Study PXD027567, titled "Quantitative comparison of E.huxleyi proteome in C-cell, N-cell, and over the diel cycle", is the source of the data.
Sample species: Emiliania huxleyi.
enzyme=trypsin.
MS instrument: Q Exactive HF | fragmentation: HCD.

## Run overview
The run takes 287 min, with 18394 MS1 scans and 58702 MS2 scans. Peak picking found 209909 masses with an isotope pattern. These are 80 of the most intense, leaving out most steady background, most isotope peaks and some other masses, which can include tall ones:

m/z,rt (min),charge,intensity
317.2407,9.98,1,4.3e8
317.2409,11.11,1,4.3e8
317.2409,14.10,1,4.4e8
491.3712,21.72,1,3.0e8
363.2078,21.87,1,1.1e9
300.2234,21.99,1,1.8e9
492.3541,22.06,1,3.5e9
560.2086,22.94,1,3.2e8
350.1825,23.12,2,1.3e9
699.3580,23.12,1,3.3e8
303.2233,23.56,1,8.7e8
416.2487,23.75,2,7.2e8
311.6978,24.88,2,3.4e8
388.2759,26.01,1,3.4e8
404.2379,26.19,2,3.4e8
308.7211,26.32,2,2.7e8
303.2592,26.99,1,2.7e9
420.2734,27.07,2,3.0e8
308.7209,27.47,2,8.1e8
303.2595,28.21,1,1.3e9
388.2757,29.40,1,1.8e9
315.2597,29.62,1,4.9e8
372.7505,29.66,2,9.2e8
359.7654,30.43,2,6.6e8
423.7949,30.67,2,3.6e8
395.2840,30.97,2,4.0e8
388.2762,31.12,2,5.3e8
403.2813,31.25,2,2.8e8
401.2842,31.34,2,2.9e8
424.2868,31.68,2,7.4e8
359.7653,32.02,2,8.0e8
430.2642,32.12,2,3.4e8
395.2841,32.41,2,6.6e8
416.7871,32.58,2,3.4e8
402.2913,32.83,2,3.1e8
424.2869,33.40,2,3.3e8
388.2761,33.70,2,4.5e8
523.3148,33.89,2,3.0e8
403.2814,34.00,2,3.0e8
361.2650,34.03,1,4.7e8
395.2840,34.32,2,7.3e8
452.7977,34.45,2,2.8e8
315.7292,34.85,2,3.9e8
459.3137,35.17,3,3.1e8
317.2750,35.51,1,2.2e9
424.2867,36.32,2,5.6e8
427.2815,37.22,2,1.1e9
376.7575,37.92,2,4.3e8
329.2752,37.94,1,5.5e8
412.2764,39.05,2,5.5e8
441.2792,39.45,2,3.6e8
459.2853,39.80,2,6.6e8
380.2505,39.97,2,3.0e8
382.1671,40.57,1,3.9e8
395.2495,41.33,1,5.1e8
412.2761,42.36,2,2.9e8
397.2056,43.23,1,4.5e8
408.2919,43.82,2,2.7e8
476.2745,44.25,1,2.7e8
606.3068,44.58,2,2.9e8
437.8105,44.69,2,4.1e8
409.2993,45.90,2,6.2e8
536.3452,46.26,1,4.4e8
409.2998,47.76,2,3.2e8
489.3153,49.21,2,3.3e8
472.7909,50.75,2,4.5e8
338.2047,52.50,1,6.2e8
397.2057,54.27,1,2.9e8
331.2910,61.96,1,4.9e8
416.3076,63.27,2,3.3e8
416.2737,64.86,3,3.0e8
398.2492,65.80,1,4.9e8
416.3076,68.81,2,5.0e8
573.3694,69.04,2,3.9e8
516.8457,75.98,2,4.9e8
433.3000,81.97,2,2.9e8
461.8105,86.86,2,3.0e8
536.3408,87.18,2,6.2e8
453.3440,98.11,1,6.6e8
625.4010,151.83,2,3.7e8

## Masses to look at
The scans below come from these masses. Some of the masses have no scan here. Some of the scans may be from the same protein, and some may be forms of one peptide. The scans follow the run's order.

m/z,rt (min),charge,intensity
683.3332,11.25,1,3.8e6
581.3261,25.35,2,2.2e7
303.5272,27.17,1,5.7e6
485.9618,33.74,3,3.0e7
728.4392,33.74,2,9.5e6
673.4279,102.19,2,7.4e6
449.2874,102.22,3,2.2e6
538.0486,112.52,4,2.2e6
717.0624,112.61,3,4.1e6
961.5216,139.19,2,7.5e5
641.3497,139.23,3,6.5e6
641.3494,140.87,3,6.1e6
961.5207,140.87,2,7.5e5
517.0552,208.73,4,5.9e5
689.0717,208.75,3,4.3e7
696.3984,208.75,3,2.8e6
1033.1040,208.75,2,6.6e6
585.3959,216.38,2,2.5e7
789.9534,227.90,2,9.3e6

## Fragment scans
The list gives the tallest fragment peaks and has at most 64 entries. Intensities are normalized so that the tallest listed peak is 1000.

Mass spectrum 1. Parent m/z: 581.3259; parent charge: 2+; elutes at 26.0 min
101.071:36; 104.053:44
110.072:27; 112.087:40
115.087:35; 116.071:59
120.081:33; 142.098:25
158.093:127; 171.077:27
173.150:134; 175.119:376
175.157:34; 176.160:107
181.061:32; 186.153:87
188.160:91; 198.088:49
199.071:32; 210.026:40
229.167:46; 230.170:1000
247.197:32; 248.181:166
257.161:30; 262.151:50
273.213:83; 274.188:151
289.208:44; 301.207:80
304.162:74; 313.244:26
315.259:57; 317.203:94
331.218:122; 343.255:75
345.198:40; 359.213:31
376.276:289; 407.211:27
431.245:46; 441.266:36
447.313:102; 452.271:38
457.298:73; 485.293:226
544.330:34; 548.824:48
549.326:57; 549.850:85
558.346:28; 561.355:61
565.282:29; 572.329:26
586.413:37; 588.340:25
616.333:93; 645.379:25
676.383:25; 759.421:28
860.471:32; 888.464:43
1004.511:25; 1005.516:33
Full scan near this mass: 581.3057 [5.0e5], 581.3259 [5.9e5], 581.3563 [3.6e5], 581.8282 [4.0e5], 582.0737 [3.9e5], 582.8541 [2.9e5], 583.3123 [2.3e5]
Annotation: 175.119 [y1 +R] | 274.188 [y2 +V] | 343.255 [b1 +[+229.1629]-I] | 558.346 [b3 +SQ] | 645.379 [b4 +S] | 759.421 [b5 +N] | 888.464 [b6 +E] | 158.093 [y1-NH3] | 257.161 [y2-NH3] | 315.259 [a1] | 860.471 [a6] | 101.071 [imm. Q] | 112.087 [imm. R-NH3] | 230.170 [cleaved tag]
Match: [+229.1629]-ISQSNEVR
Confidence: 98%

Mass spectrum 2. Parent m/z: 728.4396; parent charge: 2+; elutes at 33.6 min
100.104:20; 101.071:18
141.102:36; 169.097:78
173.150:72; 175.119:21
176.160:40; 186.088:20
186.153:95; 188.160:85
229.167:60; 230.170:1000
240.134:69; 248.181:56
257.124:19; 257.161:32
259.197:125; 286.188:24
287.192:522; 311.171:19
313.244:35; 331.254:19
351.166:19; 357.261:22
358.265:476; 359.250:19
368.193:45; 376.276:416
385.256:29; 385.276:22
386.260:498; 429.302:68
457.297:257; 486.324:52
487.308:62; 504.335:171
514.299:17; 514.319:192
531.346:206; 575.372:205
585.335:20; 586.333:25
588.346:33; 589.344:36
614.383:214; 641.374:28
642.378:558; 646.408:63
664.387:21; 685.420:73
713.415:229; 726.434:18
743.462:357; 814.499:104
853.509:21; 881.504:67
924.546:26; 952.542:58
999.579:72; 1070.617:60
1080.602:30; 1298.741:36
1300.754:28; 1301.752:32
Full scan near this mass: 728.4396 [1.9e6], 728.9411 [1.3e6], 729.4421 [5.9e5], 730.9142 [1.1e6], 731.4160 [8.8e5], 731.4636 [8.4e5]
Annotation: 376.276 [y1 +K[+229.1629]] | 504.335 [y2 +Q] | 575.372 [y3 +A] | 646.408 [y4 +A] | 743.462 [y5 +P] | 814.499 [y6 +A] | 999.579 [y8 +GQ] | 1070.617 [y9 +A] | 287.192 [b1 +[+229.1629]-G] | 386.260 [b2 +V] | 457.297 [b3 +A] | 514.319 [b4 +G] | 642.378 [b5 +Q] | 713.415 [b6 +A] | 881.504 [b8 +PA] | 952.542 [b9 +A] | 1080.602 [b10 +Q] | 359.250 [y1-NH3] | 486.324 [y2-H2O] | 487.308 [y2-NH3] | 726.434 [y5-NH3] | 259.197 [a1] | 358.265 [a2] | 429.302 [a3] | 614.383 [a5] | 685.420 [a6] | 853.509 [a8] | 924.546 [a9] | 141.102 [internal AP-CO] | 169.097 [internal AP] | 186.088 [internal GQ] | 240.134 [internal APA] | 257.124 [internal AGQ] | 311.171 [internal APAA] | 368.193 [internal QAPA] | 101.071 [imm. Q] | 230.170 [cleaved tag]
Match: [+229.1629]-GVAGQAPAAQK[+229.1629]
Confidence: 99%

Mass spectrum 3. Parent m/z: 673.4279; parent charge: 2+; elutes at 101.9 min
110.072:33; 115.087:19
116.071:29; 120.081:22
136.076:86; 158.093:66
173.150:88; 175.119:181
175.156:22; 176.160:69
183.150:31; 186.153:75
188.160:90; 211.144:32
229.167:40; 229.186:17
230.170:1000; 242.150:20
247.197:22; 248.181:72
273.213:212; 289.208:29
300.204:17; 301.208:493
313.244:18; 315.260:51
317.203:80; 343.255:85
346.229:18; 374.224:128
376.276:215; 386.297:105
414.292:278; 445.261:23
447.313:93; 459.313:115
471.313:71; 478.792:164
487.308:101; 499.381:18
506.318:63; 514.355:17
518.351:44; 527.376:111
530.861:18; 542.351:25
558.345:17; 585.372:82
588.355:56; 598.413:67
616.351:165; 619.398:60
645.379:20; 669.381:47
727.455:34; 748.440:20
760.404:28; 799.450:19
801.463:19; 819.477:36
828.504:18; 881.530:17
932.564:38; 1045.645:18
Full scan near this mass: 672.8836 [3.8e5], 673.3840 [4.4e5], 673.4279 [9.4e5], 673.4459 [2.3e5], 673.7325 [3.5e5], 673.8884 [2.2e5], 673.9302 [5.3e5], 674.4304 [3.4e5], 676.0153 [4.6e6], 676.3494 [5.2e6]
Annotation: 376.276 [y1 +K[+229.1629]] | 447.313 [y2 +A] | 518.351 [y3 +A] | 619.398 [y4 +T] | 748.440 [y5 +E] | 819.477 [y6 +A] | 932.564 [y7 +L] | 1045.645 [y8 +I] | 301.208 [b1 +[+229.1629]-A] | 414.292 [b2 +I] | 527.376 [b3 +L] | 598.413 [b4 +A] | 727.455 [b5 +E] | 828.504 [b6 +T] | 801.463 [y6-H2O] | 881.530 [b7-H2O] | 273.213 [a1] | 386.297 [a2] | 499.381 [a3] | 230.170 [cleaved tag]
Match: [+229.1629]-AILAETAAK[+229.1629]
Confidence: 99%

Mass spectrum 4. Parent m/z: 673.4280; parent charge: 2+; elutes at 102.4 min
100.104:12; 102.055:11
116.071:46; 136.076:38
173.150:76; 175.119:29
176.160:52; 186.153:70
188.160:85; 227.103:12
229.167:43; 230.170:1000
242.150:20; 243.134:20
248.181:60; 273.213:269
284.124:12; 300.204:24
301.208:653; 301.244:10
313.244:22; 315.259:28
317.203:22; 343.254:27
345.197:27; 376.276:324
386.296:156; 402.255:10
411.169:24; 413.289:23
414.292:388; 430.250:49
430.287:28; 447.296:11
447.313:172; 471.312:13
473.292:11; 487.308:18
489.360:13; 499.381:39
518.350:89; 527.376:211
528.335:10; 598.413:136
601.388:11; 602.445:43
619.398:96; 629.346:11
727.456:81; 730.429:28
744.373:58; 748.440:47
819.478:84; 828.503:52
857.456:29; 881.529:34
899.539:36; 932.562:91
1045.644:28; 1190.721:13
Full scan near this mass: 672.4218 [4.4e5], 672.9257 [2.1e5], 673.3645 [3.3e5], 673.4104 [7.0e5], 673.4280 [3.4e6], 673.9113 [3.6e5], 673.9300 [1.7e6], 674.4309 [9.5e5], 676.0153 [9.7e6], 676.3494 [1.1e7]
Same precursor as scan 3. Shared peaks include that scan's y1, y2, y3, y4, y5, y6, y7 and y8.
Annotation: 376.276 [y1 +K[+229.1629]] | 447.313 [y2 +A] | 518.350 [y3 +A] | 619.398 [y4 +T] | 748.440 [y5 +E] | 819.478 [y6 +A] | 932.562 [y7 +L] | 1045.644 [y8 +I] | 301.208 [b1 +[+229.1629]-A] | 414.292 [b2 +I] | 527.376 [b3 +L] | 598.413 [b4 +A] | 727.456 [b5 +E] | 828.503 [b6 +T] | 899.539 [b7 +A] | 430.287 [y2-NH3] | 601.388 [y4-H2O] | 730.429 [y5-H2O] | 881.529 [b7-H2O] | 273.213 [a1] | 386.296 [a2] | 499.381 [a3] | 102.055 [imm. E] | 230.170 [cleaved tag]
Match: [+229.1629]-AILAETAAK[+229.1629]
Confidence: 99%

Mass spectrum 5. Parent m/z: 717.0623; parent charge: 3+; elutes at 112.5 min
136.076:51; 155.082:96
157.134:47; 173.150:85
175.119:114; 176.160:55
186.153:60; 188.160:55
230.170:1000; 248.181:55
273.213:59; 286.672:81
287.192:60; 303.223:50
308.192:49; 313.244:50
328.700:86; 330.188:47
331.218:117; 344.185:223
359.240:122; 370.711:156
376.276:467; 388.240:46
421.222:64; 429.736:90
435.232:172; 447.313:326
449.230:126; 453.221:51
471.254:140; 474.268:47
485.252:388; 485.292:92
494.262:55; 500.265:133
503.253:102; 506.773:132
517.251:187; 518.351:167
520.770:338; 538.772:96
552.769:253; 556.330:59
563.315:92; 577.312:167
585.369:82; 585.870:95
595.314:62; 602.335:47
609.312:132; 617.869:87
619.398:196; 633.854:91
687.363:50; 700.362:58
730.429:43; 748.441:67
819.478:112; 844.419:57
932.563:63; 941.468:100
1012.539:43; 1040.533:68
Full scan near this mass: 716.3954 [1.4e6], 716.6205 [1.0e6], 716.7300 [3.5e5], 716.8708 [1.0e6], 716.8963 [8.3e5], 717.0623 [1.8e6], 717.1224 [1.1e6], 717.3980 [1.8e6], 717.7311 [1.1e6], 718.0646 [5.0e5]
Against scan 4, the neutral mass is about 803.32 Da heavier. The peaks in common include scan 4's y1, y2, y3, y4, y5, y6 and y7.
Annotation: 376.276 [y1 +K[+229.1629]] | 447.313 [y2 +A] | 518.351 [y3 +A] | 619.398 [y4 +T] | 748.441 [y5 +E] | 819.478 [y6 +A] | 932.563 [y7 +L] | 286.672 [b3^2 +[+229.1629]-ARD] | 687.363 [b4 +D] | 344.185 [b4^2] | 453.221 [b6^2 +AM[+15.9949]] | 517.251 [b7^2 +Q] | 552.769 [b8^2 +A] | 609.312 [b9^2 +I] | 730.429 [y5-H2O] | 1040.533 [b8-CH4SO] | 273.213 [a1] | 230.170 [cleaved tag]
Match: [+229.1629]-ARDDAM[+15.9949]QAILAETAAK[+229.1629]
Confidence: 99%

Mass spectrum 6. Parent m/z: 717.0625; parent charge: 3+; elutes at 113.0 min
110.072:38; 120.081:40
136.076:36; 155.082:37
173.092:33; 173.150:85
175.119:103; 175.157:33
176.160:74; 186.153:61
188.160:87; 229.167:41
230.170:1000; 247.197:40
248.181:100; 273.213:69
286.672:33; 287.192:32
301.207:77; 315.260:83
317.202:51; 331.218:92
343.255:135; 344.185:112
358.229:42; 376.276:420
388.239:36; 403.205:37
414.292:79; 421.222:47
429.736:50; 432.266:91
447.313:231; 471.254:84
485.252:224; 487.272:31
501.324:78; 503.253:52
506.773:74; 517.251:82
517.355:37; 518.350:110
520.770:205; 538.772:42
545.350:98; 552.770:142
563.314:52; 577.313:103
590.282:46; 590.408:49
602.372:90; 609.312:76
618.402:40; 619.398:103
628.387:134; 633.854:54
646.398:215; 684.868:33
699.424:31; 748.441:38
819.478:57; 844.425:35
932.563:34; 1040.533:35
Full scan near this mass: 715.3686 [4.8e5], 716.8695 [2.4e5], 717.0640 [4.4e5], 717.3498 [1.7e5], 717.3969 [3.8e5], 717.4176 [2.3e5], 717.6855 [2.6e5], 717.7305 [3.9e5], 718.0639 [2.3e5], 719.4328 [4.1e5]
The same precursor as scan 5. Shared peaks include that scan's b9^2, y1, y2, y3, y4, y5, y6 and y7.
Annotation: 376.276 [y1 +K[+229.1629]] | 447.313 [y2 +A] | 518.350 [y3 +A] | 619.398 [y4 +T] | 748.441 [y5 +E] | 819.478 [y6 +A] | 932.563 [y7 +L] | 301.207 [b1 +[+229.1629]-A] | 286.672 [b3^2 +RD] | 344.185 [b4^2 +D] | 517.251 [b7^2 +AM[+15.9949]Q] | 552.770 [b8^2 +A] | 609.312 [b9^2 +I] | 501.324 [y3-NH3] | 602.372 [y4-NH3] | 1040.533 [b8-CH4SO] | 273.213 [a1] | 230.170 [cleaved tag]
Match: [+229.1629]-ARDDAM[+15.9949]QAILAETAAK[+229.1629]
Confidence: 99%

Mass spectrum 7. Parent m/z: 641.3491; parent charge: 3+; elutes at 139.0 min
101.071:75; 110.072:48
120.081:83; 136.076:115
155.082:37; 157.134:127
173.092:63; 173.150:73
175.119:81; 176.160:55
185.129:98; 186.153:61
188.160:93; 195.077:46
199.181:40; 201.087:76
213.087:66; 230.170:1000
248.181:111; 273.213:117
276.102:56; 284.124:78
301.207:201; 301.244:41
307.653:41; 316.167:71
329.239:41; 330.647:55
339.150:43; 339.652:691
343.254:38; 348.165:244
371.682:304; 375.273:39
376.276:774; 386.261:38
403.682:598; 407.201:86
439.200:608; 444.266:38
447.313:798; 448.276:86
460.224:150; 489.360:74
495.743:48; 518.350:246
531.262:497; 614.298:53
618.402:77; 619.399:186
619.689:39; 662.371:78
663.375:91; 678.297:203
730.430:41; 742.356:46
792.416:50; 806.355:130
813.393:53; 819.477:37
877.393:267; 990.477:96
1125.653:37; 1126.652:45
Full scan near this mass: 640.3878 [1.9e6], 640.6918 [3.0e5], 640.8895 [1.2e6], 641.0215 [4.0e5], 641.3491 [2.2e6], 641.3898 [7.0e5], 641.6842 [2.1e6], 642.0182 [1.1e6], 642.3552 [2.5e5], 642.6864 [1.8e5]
Against scan 5, the neutral mass is about 227.14 Da lighter. Recurring here: that scan's y1, y2, y3, y4 and y6. Shifted by that mass: that scan's b4 to 460.224 (b2 here).
Annotation: 376.276 [y1 +K[+229.1629]] | 447.313 [y2 +A] | 518.350 [y3 +A] | 619.399 [y4 +T] | 819.477 [y6 +AE] | 460.224 [b2 +[+229.1629]-DD] | 531.262 [b3 +A] | 678.297 [b4 +M[+15.9949]] | 806.355 [b5 +Q] | 877.393 [b6 +A] | 990.477 [b7 +I] | 730.430 [y5-H2O] | 614.298 [b4-CH4SO] | 742.356 [b5-CH4SO] | 813.393 [b6-CH4SO] | 101.071 [imm. Q] | 230.170 [cleaved tag]
Match: [+229.1629]-DDAM[+15.9949]QAILAETAAK[+229.1629]
Confidence: 99%

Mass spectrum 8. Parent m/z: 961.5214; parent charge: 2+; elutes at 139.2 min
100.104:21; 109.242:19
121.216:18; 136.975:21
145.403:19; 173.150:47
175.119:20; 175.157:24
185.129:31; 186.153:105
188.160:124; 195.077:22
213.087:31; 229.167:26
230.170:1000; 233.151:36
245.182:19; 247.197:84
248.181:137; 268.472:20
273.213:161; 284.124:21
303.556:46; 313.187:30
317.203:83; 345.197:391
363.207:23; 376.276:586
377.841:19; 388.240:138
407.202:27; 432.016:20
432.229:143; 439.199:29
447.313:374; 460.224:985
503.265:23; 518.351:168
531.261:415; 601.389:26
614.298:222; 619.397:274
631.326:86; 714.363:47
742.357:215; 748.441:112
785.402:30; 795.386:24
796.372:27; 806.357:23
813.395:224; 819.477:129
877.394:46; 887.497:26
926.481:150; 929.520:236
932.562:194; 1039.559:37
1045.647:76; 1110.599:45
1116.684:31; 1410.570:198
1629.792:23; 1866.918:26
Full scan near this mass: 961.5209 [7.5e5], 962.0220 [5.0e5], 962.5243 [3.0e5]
Same neutral mass as scan 7, at another charge and at about the same time. The peaks in common include that scan's b3, b5, b6, y1, y2, y3, y4 and y6.
Annotation: 376.276 [y1 +K[+229.1629]] | 447.313 [y2 +A] | 518.351 [y3 +A] | 619.397 [y4 +T] | 748.441 [y5 +E] | 819.477 [y6 +A] | 932.562 [y7 +L] | 1045.647 [y8 +I] | 1116.684 [y9 +A] | 345.197 [b1 +[+229.1629]-D] | 460.224 [b2 +D] | 531.261 [b3 +A] | 806.357 [b5 +M[+15.9949]Q] | 877.394 [b6 +A] | 601.389 [y4-H2O] | 614.298 [b4-CH4SO] | 742.357 [b5-CH4SO] | 813.395 [b6-CH4SO] | 926.481 [b7-CH4SO] | 1039.559 [b8-CH4SO] | 1110.599 [b9-CH4SO] | 317.203 [a1] | 432.229 [a2] | 503.265 [a3] | 929.520 [p-CH4SO^2] | 185.129 [internal AI] | 313.187 [internal QAI] | 230.170 [cleaved tag]
Match: [+229.1629]-DDAM[+15.9949]QAILAETAAK[+229.1629]
Confidence: 99%

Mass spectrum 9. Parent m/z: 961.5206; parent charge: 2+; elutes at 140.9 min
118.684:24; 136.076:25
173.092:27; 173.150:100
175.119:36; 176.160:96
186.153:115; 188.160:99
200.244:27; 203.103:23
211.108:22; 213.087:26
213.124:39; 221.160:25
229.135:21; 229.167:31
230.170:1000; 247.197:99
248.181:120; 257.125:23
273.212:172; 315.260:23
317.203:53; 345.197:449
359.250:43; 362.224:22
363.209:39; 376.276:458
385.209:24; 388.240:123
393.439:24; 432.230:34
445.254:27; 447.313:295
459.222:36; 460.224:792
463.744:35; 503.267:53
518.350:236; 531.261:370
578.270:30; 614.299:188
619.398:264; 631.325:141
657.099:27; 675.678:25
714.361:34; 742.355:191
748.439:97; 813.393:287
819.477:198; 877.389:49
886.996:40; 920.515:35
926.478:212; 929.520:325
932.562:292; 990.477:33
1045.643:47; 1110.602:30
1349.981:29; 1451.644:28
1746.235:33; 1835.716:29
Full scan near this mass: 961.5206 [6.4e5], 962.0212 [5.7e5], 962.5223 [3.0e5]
Same neutral mass as scan 7, at another charge, but 2 min later. Shared peaks include scan 7's b3, b6, b7, y1, y2, y3, y4 and y6.
Annotation: 376.276 [y1 +K[+229.1629]] | 447.313 [y2 +A] | 518.350 [y3 +A] | 619.398 [y4 +T] | 748.439 [y5 +E] | 819.477 [y6 +A] | 932.562 [y7 +L] | 1045.643 [y8 +I] | 345.197 [b1 +[+229.1629]-D] | 460.224 [b2 +D] | 531.261 [b3 +A] | 877.389 [b6 +M[+15.9949]QA] | 990.477 [b7 +I] | 359.250 [y1-NH3] | 614.299 [b4-CH4SO] | 742.355 [b5-CH4SO] | 813.393 [b6-CH4SO] | 926.478 [b7-CH4SO] | 1110.602 [b9-CH4SO] | 317.203 [a1] | 432.230 [a2] | 503.267 [a3] | 929.520 [p-CH4SO^2] | 173.092 [internal TA] | 230.170 [cleaved tag]
Match: [+229.1629]-DDAM[+15.9949]QAILAETAAK[+229.1629]
Confidence: 99%

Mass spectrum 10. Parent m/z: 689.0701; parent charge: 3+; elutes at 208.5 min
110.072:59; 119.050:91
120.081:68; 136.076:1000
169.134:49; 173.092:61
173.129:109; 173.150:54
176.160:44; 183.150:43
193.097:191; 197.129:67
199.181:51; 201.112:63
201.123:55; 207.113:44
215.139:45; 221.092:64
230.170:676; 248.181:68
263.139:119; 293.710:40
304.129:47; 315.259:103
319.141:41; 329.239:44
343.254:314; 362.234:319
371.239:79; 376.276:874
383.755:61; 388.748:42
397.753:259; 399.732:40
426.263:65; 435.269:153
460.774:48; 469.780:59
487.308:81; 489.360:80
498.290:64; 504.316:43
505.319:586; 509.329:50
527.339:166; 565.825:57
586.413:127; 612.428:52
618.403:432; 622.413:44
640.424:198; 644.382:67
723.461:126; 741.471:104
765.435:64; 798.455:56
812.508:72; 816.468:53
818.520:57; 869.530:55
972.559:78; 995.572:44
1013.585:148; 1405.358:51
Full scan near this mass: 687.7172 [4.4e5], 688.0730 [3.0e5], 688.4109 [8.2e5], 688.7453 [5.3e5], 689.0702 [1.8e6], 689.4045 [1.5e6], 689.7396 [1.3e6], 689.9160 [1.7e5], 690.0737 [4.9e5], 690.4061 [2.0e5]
Annotation: 376.276 [y1 +K[+229.1629]] | 505.319 [y2 +E] | 618.403 [y3 +L] | 818.520 [y5 +SL] | 343.254 [b1 +[+229.1629]-L] | 527.339 [b3 +PS] | 640.424 [b4 +L] | 741.471 [b5 +T] | 812.508 [b6 +A] | 869.530 [b7 +G] | 1013.585 [b9 +SG] | 487.308 [y2-H2O] | 509.329 [b3-H2O] | 622.413 [b4-H2O] | 723.461 [b5-H2O] | 995.572 [b9-H2O] | 315.259 [a1] | 612.428 [a4] | 173.092 [internal TA] | 173.129 [internal SL-CO] | 193.097 [internal GY-CO] | 197.129 [internal LT-H2O] | 201.123 [internal SL] | 215.139 [internal LT] | 221.092 [internal GY] | 136.076 [imm. Y] | 230.170 [cleaved tag]
Match: [+229.1629]-LPSLTAGSGYASLLEK[+229.1629]
Confidence: 99%

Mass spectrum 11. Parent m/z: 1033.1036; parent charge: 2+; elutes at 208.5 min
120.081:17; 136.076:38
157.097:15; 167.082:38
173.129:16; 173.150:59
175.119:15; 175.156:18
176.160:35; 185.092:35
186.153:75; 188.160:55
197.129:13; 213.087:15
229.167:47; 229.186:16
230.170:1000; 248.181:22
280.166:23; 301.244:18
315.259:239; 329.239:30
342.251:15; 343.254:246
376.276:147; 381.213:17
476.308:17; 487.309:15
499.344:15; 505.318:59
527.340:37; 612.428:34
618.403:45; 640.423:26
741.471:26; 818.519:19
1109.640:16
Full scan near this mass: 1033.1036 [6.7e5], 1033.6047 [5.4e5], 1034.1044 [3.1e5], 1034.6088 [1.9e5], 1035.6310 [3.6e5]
Same neutral mass as scan 10, at another charge and at about the same time. Recurring here: scan 10's b1, b3, b4, b5, y1, y2, y3 and y5.
Annotation: 376.276 [y1 +K[+229.1629]] | 505.318 [y2 +E] | 618.403 [y3 +L] | 818.519 [y5 +SL] | 1109.640 [y8 +GYA] | 343.254 [b1 +[+229.1629]-L] | 527.340 [b3 +PS] | 640.423 [b4 +L] | 741.471 [b5 +T] | 487.309 [y2-H2O] | 315.259 [a1] | 499.344 [a3] | 612.428 [a4] | 136.076 [imm. Y] | 230.170 [cleaved tag]
Match: [+229.1629]-LPSLTAGSGYASLLEK[+229.1629]
Confidence: 99%

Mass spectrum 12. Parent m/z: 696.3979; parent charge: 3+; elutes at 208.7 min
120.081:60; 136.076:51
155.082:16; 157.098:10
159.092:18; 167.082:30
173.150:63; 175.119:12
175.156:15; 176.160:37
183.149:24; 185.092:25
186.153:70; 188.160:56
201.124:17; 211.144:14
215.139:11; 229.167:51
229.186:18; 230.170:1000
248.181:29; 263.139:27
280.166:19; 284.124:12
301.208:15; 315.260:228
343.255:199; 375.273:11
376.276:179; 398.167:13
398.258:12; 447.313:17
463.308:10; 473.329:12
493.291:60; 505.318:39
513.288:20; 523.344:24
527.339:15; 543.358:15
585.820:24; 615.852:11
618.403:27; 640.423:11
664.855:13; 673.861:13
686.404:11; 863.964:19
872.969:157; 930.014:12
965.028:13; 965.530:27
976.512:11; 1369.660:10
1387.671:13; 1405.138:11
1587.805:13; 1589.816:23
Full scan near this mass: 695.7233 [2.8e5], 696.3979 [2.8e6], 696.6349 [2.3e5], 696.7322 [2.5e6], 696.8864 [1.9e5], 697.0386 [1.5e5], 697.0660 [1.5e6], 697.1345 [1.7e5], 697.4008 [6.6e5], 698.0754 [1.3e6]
Annotation: no ion series assigned
Match: unassigned

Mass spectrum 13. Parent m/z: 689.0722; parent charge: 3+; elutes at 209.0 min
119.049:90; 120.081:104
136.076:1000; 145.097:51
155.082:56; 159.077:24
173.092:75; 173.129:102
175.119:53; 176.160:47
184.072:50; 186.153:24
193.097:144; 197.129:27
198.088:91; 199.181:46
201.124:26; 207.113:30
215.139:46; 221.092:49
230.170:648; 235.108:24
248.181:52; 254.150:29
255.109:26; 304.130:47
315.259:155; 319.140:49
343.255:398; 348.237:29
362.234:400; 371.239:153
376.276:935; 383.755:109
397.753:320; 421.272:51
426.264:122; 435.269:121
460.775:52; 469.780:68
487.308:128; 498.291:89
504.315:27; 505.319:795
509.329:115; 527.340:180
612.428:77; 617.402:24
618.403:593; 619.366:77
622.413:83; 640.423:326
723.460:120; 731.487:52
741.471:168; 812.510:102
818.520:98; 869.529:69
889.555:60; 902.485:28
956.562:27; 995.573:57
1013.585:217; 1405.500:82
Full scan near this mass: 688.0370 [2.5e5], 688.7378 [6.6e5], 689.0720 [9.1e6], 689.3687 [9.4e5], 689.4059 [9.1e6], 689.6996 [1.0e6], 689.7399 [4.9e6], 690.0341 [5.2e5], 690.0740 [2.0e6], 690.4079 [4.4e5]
Same neutral mass as scan 11, in a different charge state and at about the same time. Recurring here: scan 11's b1, b3, b4, b5, y1, y2, y3 and y5.
Annotation: 376.276 [y1 +K[+229.1629]] | 505.319 [y2 +E] | 618.403 [y3 +L] | 731.487 [y4 +L] | 818.520 [y5 +S] | 889.555 [y6 +A] | 343.255 [b1 +[+229.1629]-L] | 527.340 [b3 +PS] | 640.423 [b4 +L] | 741.471 [b5 +T] | 812.510 [b6 +A] | 869.529 [b7 +G] | 956.562 [b8 +S] | 1013.585 [b9 +G] | 487.308 [y2-H2O] | 509.329 [b3-H2O] | 622.413 [b4-H2O] | 723.460 [b5-H2O] | 995.573 [b9-H2O] | 315.259 [a1] | 612.428 [a4] | 145.097 [internal TA-CO] | 155.082 [internal TA-H2O] | 159.077 [internal AS] | 173.092 [internal TA] | 173.129 [internal SL-CO] | 193.097 [internal GY-CO] | 197.129 [internal LT-H2O] | 201.124 [internal SL] | 207.113 [internal YA-CO] | 215.139 [internal LT] | 221.092 [internal GY] | 235.108 [internal YA] | 136.076 [imm. Y] | 230.170 [cleaved tag]
Match: [+229.1629]-LPSLTAGSGYASLLEK[+229.1629]
Confidence: 99%

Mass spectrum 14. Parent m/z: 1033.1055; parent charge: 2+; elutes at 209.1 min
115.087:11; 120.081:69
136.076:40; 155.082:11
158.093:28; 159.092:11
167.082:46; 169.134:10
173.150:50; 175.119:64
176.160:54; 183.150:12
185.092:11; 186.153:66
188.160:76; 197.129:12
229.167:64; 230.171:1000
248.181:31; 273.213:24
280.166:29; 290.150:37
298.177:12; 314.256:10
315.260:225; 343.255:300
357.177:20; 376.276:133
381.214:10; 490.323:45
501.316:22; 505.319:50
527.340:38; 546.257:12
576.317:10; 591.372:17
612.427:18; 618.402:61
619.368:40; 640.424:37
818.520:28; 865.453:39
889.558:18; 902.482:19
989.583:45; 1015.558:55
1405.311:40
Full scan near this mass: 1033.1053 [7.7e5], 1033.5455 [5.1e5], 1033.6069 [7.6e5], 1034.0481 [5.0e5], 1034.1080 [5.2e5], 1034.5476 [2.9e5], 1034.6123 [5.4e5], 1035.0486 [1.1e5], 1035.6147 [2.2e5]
The same neutral mass as scan 13, in a different charge state and at about the same time. Shared peaks include that scan's b1, b3, b4, y1, y2, y3, y5 and y6.
Annotation: 376.276 [y1 +K[+229.1629]] | 505.319 [y2 +E] | 618.402 [y3 +L] | 818.520 [y5 +SL] | 889.558 [y6 +A] | 343.255 [b1 +[+229.1629]-L] | 527.340 [b3 +PS] | 640.424 [b4 +L] | 315.260 [a1] | 612.427 [a4] | 280.166 [internal PSL-H2O] | 298.177 [internal PSL] | 136.076 [imm. Y] | 230.171 [cleaved tag]
Match: [+229.1629]-LPSLTAGSGYASLLEK[+229.1629]
Confidence: 99%

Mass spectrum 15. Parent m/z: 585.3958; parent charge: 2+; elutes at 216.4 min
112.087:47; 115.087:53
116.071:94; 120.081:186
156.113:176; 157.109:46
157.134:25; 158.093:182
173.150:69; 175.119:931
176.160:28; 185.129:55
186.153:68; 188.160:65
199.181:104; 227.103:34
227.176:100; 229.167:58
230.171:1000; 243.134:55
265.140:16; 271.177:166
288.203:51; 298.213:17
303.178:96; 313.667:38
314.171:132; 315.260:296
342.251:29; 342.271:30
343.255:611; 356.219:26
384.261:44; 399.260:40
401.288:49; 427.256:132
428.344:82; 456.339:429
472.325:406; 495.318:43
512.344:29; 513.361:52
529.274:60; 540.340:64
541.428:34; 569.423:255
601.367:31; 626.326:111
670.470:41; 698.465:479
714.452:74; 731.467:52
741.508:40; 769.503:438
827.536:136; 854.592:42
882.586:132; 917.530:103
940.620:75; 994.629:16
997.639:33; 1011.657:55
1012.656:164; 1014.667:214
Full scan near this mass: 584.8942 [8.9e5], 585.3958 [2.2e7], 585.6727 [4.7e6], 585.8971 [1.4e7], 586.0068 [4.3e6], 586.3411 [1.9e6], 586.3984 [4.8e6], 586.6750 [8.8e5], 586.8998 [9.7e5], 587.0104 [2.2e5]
Annotation: 175.119 [y1 +R] | 288.203 [y2 +I] | 401.288 [y3 +L] | 472.325 [y4 +A] | 601.367 [y5 +E] | 714.452 [y6 +L] | 827.536 [y7 +I] | 343.255 [b1 +[+229.1629]-L] | 456.339 [b2 +I] | 569.423 [b3 +L] | 698.465 [b4 +E] | 769.503 [b5 +A] | 882.586 [b6 +L] | 157.109 [y1-H2O] | 158.093 [y1-NH3] | 271.177 [y2-NH3] | 384.261 [y3-NH3] | 315.260 [a1] | 428.344 [a2] | 541.428 [a3] | 670.470 [a4] | 741.508 [a5] | 854.592 [a6] | 157.134 [internal AL-CO] | 185.129 [internal AL] | 199.181 [internal IL-CO] | 227.176 [internal IL] | 243.134 [internal LE] | 298.213 [internal ALI] | 314.171 [internal LEA] | 356.219 [internal ILE] | 427.256 [internal ILEA] | 112.087 [imm. R-NH3] | 230.171 [cleaved tag]
Match: [+229.1629]-LILEALIR
Confidence: 99%
Likely co-fragmented peptide: [+229.1629]-ILGAFADVLPPEQR, 3+, precursor 585.67. Ions: 303.178 [y2] | 513.361 [b3] | 529.274 [y4] | 626.326 [y5] | 731.467 [b5] | 917.530 [b7]

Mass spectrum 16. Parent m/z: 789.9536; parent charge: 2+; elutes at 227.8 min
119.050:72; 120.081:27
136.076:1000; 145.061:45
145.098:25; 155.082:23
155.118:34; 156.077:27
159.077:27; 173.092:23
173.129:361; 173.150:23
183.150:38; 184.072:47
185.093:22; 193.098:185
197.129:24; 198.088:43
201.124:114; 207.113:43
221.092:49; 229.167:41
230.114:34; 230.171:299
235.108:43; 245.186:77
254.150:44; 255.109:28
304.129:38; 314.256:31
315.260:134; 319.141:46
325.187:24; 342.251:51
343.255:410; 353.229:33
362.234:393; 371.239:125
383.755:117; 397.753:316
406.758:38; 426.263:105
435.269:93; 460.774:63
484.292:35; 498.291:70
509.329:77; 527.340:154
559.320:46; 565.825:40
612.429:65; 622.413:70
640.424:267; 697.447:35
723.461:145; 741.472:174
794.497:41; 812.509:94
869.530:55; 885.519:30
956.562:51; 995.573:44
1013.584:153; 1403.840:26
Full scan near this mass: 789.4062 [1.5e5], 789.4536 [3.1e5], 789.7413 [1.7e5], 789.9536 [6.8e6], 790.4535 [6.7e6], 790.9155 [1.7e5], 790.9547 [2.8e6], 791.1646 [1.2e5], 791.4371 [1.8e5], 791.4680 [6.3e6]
Compared with scan 10, the neutral mass is about 486.30 Da lighter. The peaks in common include that scan's b1, b3, b4, b5, b6, b7 and b9.
Annotation: 245.186 [y2 +LL] | 343.255 [b1 +[+229.1629]-L] | 527.340 [b3 +PS] | 640.424 [b4 +L] | 741.472 [b5 +T] | 812.509 [b6 +A] | 869.530 [b7 +G] | 956.562 [b8 +S] | 1013.584 [b9 +G] | 509.329 [b3-H2O] | 622.413 [b4-H2O] | 723.461 [b5-H2O] | 794.497 [b6-H2O] | 995.573 [b9-H2O] | 315.260 [a1] | 612.429 [a4] | 145.061 [internal GS] | 145.098 [internal TA-CO] | 155.082 [internal TA-H2O] | 159.077 [internal AS] | 173.092 [internal TA] | 173.129 [internal SL-CO] | 185.093 [internal PS] | 193.098 [internal GY-CO] | 201.124 [internal SL] | 207.113 [internal YA-CO] | 221.092 [internal GY] | 230.114 [internal TAG] | 235.108 [internal YA] | 136.076 [imm. Y] | 230.171 [cleaved tag]
Match: [+229.1629]-LPSLTAGSGYASLL
Confidence: 99%

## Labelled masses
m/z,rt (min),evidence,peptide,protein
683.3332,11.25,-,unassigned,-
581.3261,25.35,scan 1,[+229.1629]-ISQSNEVR,V-type proton ATPase subunit E (A0A7S3TX83)
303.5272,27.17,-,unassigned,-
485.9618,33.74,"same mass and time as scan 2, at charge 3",[+229.1629]-GVAGQAPAAQK[+229.1629],V-type proton ATPase subunit E (A0A7S3TX83)
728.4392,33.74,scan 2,[+229.1629]-GVAGQAPAAQK[+229.1629],V-type proton ATPase subunit E (A0A7S3TX83)
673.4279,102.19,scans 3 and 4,[+229.1629]-AILAETAAK[+229.1629],V-type proton ATPase subunit E (A0A7S3TX83)
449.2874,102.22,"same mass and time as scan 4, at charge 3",[+229.1629]-AILAETAAK[+229.1629],V-type proton ATPase subunit E (A0A7S3TX83)
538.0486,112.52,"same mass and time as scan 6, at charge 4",[+229.1629]-ARDDAM[+15.9949]QAILAETAAK[+229.1629],V-type proton ATPase subunit E (A0A7S3TX83)
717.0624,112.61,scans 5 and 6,[+229.1629]-ARDDAM[+15.9949]QAILAETAAK[+229.1629],V-type proton ATPase subunit E (A0A7S3TX83)
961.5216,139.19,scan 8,[+229.1629]-DDAM[+15.9949]QAILAETAAK[+229.1629],V-type proton ATPase subunit E (A0A7S3TX83)
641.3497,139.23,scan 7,[+229.1629]-DDAM[+15.9949]QAILAETAAK[+229.1629],V-type proton ATPase subunit E (A0A7S3TX83)
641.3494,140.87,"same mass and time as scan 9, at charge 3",[+229.1629]-DDAM[+15.9949]QAILAETAAK[+229.1629],V-type proton ATPase subunit E (A0A7S3TX83)
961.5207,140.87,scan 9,[+229.1629]-DDAM[+15.9949]QAILAETAAK[+229.1629],V-type proton ATPase subunit E (A0A7S3TX83)
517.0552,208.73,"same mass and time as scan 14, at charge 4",[+229.1629]-LPSLTAGSGYASLLEK[+229.1629],V-type proton ATPase subunit E (A0A7S3TX83)
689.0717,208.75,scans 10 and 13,[+229.1629]-LPSLTAGSGYASLLEK[+229.1629],V-type proton ATPase subunit E (A0A7S3TX83)
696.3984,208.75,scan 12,unassigned,-
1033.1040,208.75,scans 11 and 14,[+229.1629]-LPSLTAGSGYASLLEK[+229.1629],V-type proton ATPase subunit E (A0A7S3TX83)
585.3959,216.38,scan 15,[+229.1629]-LILEALIR,V-type proton ATPase subunit E (A0A7S3TX83)
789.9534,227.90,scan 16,[+229.1629]-LPSLTAGSGYASLL,V-type proton ATPase subunit E (A0A7S3TX83)

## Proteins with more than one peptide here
- Scans 1, 2, 3, 4, 5, 6, 7, 8, 9, 10, 11, 13, 14, 15 and 16: 8 peptides of V-type proton ATPase subunit E (EHUX00137_LOCUS45757, A0A7S3TX83). These scans cover residues 88-95, 104-143 and 153-163 of its 240 residues.